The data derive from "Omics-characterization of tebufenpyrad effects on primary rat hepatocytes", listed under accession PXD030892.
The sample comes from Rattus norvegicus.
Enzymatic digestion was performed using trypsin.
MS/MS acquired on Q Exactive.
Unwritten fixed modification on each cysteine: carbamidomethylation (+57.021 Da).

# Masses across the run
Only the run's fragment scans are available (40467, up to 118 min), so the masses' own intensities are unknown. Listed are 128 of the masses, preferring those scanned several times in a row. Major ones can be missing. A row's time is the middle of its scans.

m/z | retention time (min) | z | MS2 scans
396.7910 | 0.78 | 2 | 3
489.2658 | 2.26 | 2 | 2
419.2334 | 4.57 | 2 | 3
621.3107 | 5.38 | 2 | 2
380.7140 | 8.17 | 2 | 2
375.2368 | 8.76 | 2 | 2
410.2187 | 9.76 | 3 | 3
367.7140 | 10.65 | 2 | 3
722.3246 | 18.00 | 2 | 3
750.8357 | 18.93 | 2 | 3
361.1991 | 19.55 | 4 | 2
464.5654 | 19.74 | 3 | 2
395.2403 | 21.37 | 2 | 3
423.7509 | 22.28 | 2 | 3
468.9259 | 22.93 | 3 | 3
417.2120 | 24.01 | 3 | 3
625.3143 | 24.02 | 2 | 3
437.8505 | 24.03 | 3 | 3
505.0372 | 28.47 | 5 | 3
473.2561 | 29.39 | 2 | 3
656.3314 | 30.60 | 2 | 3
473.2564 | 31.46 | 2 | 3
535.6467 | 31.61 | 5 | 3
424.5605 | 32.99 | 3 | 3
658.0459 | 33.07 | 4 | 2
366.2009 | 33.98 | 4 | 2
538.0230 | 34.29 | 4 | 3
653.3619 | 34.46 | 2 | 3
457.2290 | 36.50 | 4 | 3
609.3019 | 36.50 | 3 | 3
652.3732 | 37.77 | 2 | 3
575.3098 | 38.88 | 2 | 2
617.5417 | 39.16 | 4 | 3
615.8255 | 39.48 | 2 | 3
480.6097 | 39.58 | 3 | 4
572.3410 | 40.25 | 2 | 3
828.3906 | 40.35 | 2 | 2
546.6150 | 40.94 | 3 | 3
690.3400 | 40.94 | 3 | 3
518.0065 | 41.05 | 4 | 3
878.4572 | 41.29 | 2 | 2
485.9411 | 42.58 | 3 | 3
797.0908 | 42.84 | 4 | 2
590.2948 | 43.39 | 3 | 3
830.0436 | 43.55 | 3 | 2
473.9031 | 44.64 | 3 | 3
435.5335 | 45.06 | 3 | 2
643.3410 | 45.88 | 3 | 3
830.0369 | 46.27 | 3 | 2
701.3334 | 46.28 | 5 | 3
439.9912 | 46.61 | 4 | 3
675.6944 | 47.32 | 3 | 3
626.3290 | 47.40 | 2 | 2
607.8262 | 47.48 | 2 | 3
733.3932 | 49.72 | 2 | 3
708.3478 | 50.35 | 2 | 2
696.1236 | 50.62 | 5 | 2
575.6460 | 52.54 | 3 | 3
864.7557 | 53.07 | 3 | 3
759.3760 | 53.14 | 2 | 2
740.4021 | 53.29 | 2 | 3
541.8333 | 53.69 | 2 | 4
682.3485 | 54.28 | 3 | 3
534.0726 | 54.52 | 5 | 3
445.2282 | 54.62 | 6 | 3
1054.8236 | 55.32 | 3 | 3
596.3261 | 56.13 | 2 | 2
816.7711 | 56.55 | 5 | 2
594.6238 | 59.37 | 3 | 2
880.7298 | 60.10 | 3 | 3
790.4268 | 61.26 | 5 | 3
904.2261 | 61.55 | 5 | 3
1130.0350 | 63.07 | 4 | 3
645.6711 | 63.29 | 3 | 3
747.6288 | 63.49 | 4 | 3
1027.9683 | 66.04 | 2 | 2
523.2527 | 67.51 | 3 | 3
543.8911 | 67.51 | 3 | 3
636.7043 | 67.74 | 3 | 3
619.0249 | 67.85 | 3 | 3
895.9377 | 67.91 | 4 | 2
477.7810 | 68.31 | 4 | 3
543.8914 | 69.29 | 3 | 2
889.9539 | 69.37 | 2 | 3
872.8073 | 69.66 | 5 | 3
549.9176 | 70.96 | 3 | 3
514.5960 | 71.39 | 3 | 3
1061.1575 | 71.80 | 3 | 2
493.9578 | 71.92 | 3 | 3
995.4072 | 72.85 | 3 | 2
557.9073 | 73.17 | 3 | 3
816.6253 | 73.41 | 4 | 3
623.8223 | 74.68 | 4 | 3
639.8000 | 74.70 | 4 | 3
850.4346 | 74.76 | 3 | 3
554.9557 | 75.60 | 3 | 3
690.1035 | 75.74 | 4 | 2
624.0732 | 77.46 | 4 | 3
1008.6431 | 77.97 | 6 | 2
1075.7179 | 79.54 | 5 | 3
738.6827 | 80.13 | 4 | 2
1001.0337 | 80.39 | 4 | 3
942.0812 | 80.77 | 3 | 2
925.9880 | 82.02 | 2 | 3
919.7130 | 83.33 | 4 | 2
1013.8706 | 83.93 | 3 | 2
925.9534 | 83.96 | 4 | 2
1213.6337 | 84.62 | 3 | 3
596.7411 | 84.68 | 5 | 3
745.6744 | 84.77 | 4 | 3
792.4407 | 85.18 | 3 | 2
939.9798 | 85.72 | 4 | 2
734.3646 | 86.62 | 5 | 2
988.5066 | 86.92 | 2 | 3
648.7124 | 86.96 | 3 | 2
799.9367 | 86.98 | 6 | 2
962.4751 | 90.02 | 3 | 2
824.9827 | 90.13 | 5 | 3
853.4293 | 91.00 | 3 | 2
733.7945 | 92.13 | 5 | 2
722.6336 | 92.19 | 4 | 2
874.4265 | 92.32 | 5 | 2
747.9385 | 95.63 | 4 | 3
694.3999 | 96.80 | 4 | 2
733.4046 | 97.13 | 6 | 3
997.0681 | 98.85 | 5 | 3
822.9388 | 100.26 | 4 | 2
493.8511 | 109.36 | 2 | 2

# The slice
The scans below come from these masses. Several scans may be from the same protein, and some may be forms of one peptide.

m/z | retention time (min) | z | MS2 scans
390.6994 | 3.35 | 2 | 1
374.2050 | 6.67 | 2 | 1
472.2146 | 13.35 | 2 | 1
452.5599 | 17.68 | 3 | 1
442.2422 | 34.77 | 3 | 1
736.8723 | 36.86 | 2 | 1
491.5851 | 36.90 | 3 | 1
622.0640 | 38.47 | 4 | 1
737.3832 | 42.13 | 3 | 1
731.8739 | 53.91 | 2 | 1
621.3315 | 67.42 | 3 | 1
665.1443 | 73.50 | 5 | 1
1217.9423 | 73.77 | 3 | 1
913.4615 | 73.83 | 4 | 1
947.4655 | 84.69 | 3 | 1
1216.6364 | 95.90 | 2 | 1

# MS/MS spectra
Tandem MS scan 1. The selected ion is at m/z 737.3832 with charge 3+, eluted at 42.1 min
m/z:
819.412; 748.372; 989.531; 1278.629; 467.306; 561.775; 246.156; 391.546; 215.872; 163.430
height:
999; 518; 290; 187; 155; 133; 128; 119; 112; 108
Peak labels: y2 (246.16) | b13++ (561.78) | y6 (748.37) | y7 (819.41) | y9 (989.53) | b15 (1278.63)
Peptide matches:
* AGESVLVHGASGGVGLATCQIAR: 0.90
Source protein: Quinone oxidoreductase (Cryz, Q6AYT0)

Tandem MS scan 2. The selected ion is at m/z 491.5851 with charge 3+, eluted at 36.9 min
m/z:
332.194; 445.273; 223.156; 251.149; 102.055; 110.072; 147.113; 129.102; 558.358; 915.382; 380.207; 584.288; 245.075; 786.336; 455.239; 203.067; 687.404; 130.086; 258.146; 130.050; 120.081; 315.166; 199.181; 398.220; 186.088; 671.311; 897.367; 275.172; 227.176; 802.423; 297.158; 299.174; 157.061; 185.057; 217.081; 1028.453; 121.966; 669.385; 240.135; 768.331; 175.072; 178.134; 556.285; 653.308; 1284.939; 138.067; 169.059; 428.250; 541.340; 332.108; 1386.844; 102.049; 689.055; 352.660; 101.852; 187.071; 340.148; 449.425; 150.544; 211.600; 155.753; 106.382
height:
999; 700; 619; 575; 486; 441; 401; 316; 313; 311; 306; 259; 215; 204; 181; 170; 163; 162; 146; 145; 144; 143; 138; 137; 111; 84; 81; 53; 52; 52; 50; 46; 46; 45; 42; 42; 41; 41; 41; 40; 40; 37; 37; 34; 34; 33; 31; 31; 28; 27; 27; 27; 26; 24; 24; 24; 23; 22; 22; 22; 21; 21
Peak labels: imm(E) (102.06) | imm(H) (110.07) | imm(F) (120.08) | y1-H2O (129.10) | y1-NH3 (130.09) | y1 (147.11) | internal GE-H2O (169.06) | internal SD-CO (175.07) | internal SD-H2O (185.06) | internal GQ (186.09) | internal GE (187.07) | internal LI-CO (199.18) | internal SD (203.07) | internal ES (217.08) | a2 (223.16) | internal LI (227.18) | internal DE (245.08) | b2 (251.15) | y2-NH3 (258.15) | y2 (275.17) | y3-NH3 (315.17) | internal ESD (332.11) | y3 (332.19) | b3-H2O (380.21) | b3 (398.22) | y4-NH3 (428.25) | y4 (445.27) | b4 (455.24) | y5-NH3 (541.34) | a5 (556.29) | y5 (558.36) | b5 (584.29) | b6-H2O (653.31) | y6-H2O (669.39) | b6 (671.31) | y6 (687.40) | b7-H2O (768.33) | b7 (786.34) | y7 (802.42) | b8-H2O (897.37) | b8 (915.38) | b9 (1028.45)
Peptide matches:
* HIFGESDELIGQK: 0.99
Source protein: Triosephosphate isomerase (Tpi1, P48500)

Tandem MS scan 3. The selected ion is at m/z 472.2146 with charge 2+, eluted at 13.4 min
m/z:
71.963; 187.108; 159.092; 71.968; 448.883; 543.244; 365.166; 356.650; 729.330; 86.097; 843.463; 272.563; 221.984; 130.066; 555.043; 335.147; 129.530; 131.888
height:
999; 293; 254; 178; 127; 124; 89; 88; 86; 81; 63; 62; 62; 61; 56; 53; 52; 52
Peak labels: imm(W) (159.09) | a2 (187.11) | y2 (335.15) | y5-NH3++ (356.65) | y5++ (365.17) | y4 (543.24) | y5 (729.33)
Peptide matches:
* DVWAHCR: 0.95
Source protein: Secreted phosphoprotein 24 (Spp2, Q62740)

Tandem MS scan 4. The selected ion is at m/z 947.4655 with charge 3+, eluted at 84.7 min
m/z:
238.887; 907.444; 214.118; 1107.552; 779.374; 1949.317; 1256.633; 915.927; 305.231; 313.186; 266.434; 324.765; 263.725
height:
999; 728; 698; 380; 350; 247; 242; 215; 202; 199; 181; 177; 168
Peak labels: b2 (214.12) | b3 (313.19) | y6 (779.37) | y7 (907.44) | y9 (1107.55)
Peptide matches:
* VNVLDEDTLVMNLEFTVQETTCLR via the M+1 peak: 0.50
* VNVLDEDTLVMN[Deamidated]LEFTVQETTCLR: 0.10
The extra dalton could be deamidation or an isotope peak.
Source protein: Secreted phosphoprotein 24 (Spp2, Q62740), if the peptide is right

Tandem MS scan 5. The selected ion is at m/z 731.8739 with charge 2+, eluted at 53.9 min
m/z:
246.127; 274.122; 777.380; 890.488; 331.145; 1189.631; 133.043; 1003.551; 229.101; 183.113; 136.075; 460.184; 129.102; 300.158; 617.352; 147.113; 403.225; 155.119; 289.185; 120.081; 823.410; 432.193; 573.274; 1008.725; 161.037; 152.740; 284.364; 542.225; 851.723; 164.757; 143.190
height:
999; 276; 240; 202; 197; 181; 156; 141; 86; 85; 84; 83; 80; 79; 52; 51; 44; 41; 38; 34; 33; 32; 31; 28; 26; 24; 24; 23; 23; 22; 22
Peak labels: y1-H2O (129.10) | a1 (133.04) | y1 (147.11) | a2 (246.13) | b2 (274.12) | y3 (289.19) | internal LGE (300.16) | b3 (331.15) | y4 (403.23) | a4 (432.19) | b4 (460.18) | b5 (573.27) | y6 (617.35) | y7 (777.38) | y8 (890.49) | y9 (1003.55) | y11 (1189.63)
Peptide matches:
* CLGELICTLNAAK: 0.99
Source protein: Triosephosphate isomerase (Tpi1, P48500)

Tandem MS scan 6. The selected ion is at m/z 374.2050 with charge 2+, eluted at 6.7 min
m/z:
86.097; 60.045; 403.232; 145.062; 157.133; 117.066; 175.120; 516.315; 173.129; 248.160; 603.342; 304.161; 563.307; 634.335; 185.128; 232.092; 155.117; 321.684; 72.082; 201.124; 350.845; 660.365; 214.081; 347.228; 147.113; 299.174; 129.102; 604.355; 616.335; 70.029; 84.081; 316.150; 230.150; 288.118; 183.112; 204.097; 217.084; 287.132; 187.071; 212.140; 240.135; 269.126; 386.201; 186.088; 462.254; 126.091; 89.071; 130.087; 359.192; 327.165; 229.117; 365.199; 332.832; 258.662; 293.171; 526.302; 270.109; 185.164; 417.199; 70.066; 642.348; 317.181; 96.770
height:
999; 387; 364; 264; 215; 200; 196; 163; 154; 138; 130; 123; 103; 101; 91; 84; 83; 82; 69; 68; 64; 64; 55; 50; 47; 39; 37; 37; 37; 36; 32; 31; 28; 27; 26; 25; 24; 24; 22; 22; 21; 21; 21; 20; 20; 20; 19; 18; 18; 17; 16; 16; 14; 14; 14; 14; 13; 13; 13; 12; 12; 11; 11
Peak labels: imm(S) (60.05) | imm(L/I) (86.10) | a2 (117.07) | b2 (145.06) | internal SL-CO (173.13) | y1 (175.12) | internal SL-H2O (183.11) | internal SL (201.12) | a3 (204.10) | b3-H2O (214.08) | internal LD (229.12) | b3 (232.09) | y4++ (258.66) | y5-H2O++ (293.17) | b4-H2O (327.17) | precursor-H2O++ (365.20) | y3-NH3 (386.20) | y3 (403.23) | y4 (516.32) | y5 (603.34)
Peptide matches:
* GSSLLDR: 0.40
* GSSILDR: 0.40
The sequence fits with Ile and with Leu.
Source protein: COP9 signalosome complex subunit 4 (Cops4, Q68FS2), if the peptide is right

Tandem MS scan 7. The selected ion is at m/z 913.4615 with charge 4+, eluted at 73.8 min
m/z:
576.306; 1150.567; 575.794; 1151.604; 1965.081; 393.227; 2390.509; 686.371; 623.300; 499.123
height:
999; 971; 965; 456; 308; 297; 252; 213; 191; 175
Peak labels: y3 (393.23) | y10++ (575.79) | y10 (1150.57)
Peptide matches:
* CLGELICTLNAAKLPADTEVVCAPPTAYIDFAR via the M+1 peak: 0.60
Source protein: Triosephosphate isomerase (Tpi1, P48500), if the peptide is right

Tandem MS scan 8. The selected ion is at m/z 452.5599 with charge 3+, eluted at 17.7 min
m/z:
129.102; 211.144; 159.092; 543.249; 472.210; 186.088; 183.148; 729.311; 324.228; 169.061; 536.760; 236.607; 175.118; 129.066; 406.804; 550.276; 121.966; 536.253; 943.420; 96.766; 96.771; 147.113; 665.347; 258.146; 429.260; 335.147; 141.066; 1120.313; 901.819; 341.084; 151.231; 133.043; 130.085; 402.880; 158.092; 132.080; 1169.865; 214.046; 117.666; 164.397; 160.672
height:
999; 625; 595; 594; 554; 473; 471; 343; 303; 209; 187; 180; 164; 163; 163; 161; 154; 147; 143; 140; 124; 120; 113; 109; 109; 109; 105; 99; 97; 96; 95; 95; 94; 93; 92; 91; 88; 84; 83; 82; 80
Peak labels: imm(C(cam)) (133.04) | a2 (158.09) | imm(W) (159.09) | b2-NH3 (169.06) | y1 (175.12) | b2 (186.09) | y3++ (236.61) | y2 (335.15) | y3 (472.21) | y8++ (536.25) | y8++ isotope (536.76) | y4 (543.25) | y5 (729.31) | y7 (943.42)
Peptide matches:
* GQVKDVWAHCR: 0.99
Source protein: Secreted phosphoprotein 24 (Spp2, Q62740)

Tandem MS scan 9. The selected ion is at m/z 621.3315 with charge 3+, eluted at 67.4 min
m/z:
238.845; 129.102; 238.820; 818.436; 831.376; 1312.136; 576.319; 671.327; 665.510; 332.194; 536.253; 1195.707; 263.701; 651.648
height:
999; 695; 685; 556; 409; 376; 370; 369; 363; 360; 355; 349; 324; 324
Peak labels: y1-H2O (129.10) | y3 (332.19) | y5 (576.32) | y7 (818.44) | b9 (831.38)
Peptide matches:
* TSAGDKGVDVIIEMLANK via the M+1 peak: 0.60
Source protein: Quinone oxidoreductase (Cryz, Q6AYT0), if the peptide is right

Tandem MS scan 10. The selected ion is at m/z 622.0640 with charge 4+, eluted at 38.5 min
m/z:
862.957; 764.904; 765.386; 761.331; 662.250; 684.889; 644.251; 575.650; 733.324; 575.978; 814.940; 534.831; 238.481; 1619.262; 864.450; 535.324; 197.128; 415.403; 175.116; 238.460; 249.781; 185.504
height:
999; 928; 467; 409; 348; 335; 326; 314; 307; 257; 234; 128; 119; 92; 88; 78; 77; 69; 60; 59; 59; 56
Peak labels: y1 (175.12) | internal VP (197.13) | y9++ (534.83) | y15+++ (575.65) | b5-H2O (644.25) | b5 (662.25) | y12++ (684.89) | b6 (761.33) | y13++ (764.90) | y15++ (862.96)
Peptide matches:
* REECSVPVCGQDRVTVEVIPR: 0.90
Source protein: Prothrombin (F2, P00735, Bos taurus), a common contaminant

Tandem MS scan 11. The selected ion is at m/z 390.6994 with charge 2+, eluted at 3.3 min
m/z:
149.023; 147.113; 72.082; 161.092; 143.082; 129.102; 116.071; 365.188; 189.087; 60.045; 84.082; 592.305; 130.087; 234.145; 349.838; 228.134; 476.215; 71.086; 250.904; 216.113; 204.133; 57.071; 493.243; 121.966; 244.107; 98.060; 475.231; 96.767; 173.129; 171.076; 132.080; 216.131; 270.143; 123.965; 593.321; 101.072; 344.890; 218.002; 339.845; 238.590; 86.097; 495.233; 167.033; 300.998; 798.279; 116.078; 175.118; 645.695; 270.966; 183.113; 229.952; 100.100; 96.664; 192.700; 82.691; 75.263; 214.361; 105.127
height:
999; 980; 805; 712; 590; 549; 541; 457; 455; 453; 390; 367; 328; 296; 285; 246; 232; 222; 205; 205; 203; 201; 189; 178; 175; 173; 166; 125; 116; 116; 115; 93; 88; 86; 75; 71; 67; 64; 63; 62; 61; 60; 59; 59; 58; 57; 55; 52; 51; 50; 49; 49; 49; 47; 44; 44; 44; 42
Peak labels: a1 (60.05) | imm(V) (72.08) | imm(K-NH3) (84.08) | imm(Q) (101.07) | y1-H2O (129.10) | y1-NH3 (130.09) | y1 (147.11) | a2 (161.09) | b2-H2O (171.08) | b2 (189.09) | y2-H2O (216.13) | internal VQ (228.13) | y2 (234.15) | b3-H2O (270.14) | y3 (365.19) | y4-H2O (475.23) | y4-NH3 (476.22) | y4 (493.24) | y5 (592.31)
Peptide matches:
* STVQMSK: 0.98
Source protein: Secreted phosphoprotein 24 (Spp2, Q62740)

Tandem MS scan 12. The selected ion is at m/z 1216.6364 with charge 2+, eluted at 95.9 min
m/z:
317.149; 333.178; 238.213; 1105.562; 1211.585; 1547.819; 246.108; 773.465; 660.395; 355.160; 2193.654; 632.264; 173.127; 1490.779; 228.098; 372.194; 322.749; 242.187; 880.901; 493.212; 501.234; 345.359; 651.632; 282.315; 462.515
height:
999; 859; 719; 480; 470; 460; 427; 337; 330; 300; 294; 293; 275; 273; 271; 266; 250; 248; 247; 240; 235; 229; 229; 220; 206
Peak labels: b3-H2O (228.10) | internal LK (242.19) | b3 (246.11) | b4 (317.15) | y3 (333.18) | b7-H2O (632.26) | y6 (660.40) | y7 (773.47) | b21-NH3++ (1105.56)
Peptide matches:
* SSAAMTTYAGIFTDQLLTLLKGE via the M+1 peak: 0.60
Source protein: Apolipoprotein C-II (Apoc2, G3V8D4), if the peptide is right

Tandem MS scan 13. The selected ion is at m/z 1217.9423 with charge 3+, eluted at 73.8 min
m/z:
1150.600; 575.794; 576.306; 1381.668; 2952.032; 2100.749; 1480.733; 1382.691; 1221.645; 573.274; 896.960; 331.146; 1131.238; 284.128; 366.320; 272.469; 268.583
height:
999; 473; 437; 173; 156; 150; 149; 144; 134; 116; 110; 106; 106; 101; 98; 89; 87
Peak labels: internal PAD (284.13) | b3 (331.15) | b5 (573.27) | y10++ (575.79) | y10 (1150.60) | y11 (1221.65) | y12 (1381.67) | y13 (1480.73)
Peptide matches:
* CLGELICTLNAAKLPADTEVVCAPPTAYIDFAR via the M+2 peak: 0.55
Source protein: Triosephosphate isomerase (Tpi1, P48500), if the peptide is right

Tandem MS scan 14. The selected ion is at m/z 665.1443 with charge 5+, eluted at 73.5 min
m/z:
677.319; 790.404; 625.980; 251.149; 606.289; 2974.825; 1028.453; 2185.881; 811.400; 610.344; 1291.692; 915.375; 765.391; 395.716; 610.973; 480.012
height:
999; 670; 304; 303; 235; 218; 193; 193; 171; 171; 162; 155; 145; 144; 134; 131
Peak labels: b2 (251.15) | y7++ (395.72) | y5 (606.29) | b17+++ (625.98) | y6 (677.32) | y7 (790.40) | b23+++ (811.40) | b8 (915.38) | b9 (1028.45)
Peptide matches:
* HIFGESDELIGQKVNHALSEGLGVIACIGEK via the M+1 peak: 0.80
* HIFGESDELIGQKVN[Deamidated]HALSEGLGVIACIGEK: 0.10
The extra dalton could be deamidation or an isotope peak.
Source protein: Triosephosphate isomerase (Tpi1, P48500)

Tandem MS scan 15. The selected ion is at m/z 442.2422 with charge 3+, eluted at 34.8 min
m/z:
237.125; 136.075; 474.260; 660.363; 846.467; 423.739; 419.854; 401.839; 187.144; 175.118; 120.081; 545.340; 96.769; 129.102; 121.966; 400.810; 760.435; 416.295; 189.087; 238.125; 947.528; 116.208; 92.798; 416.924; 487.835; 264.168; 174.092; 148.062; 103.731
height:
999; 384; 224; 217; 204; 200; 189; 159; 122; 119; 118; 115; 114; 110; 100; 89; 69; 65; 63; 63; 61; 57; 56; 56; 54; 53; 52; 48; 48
Peak labels: imm(Y) (136.08) | y1 (175.12) | internal TS (189.09) | a2 (237.13) | a2 isotope (238.13) | y4-H2O++ (264.17) | y3 (416.30) | y7++ (423.74) | y8++ (474.26) | y4 (545.34) | y5 (660.36) | y7 (846.47) | y8 (947.53)
Peptide matches:
* TYLTSVDEKLR: 0.99
Source protein: Apolipoprotein C-II (Apoc2, G3V8D4)

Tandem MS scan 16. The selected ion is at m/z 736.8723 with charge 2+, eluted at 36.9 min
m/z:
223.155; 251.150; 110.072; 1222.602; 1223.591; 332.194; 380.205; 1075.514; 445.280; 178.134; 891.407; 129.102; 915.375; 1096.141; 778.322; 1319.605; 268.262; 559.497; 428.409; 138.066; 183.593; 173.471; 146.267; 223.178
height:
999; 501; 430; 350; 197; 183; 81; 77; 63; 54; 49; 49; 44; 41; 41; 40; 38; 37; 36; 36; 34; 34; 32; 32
The same neutral mass as scan 2, in a different charge state and at about the same time. Shared peaks include scan 2's b2, b8, y3 and y4.
Peak labels: imm(H) (110.07) | y1-H2O (129.10) | a2 (223.16) | b2 (251.15) | y3 (332.19) | b3-H2O (380.21) | y4 (445.28) | b8 (915.38) | y10 (1075.51) | y11 (1222.60)
Peptide matches:
* HIFGESDELIGQK: 0.90
Source protein: Triosephosphate isomerase (Tpi1, P48500)

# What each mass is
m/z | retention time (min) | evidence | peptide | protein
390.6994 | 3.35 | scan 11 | STVQMSK | Spp2
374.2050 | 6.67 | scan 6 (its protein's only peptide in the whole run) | GSSLLDR (only a guess) | Cops4, if the peptide is right (rests on one peptide)
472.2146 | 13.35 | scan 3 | DVWAHCR | Spp2
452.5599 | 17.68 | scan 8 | GQVKDVWAHCR | Spp2
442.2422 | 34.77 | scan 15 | TYLTSVDEKLR | Apoc2
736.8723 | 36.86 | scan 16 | HIFGESDELIGQK | Tpi1
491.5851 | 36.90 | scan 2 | HIFGESDELIGQK | Tpi1
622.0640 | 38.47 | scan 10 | REECSVPVCGQDRVTVEVIPR | F2 of Bos taurus, a contaminant
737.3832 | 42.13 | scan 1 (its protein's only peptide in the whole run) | AGESVLVHGASGGVGLATCQIAR | Cryz (rests on one peptide)
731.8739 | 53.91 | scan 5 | CLGELICTLNAAK | Tpi1
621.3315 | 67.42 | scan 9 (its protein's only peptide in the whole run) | TSAGDKGVDVIIEMLANK via the M+1 peak (uncertain) | Cryz, if the peptide is right (rests on one peptide)
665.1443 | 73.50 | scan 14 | HIFGESDELIGQKVNHALSEGLGVIACIGEK via the M+1 peak (uncertain) | Tpi1
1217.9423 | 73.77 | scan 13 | CLGELICTLNAAKLPADTEVVCAPPTAYIDFAR via the M+2 peak (uncertain) | Tpi1, if the peptide is right
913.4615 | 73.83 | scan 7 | CLGELICTLNAAKLPADTEVVCAPPTAYIDFAR via the M+1 peak (uncertain) | Tpi1, if the peptide is right
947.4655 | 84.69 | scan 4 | VNVLDEDTLVMNLEFTVQETTCLR via the M+1 peak (uncertain) | Spp2, if the peptide is right
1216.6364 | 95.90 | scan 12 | SSAAMTTYAGIFTDQLLTLLKGE via the M+1 peak (uncertain) | Apoc2, if the peptide is right

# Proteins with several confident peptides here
- Scans 2, 5, 14 and 16: 3 peptides of Triosephosphate isomerase (Tpi1, P48500). These scans cover residues 21-33 and 101-131 of its 249 residues. Scans 7 and 13 may belong here too.
- Scans 3, 8 and 11: 3 peptides of Secreted phosphoprotein 24 (Spp2, Q62740). These scans cover residues 111-128 of its 203 residues. Scan 4 may belong here too.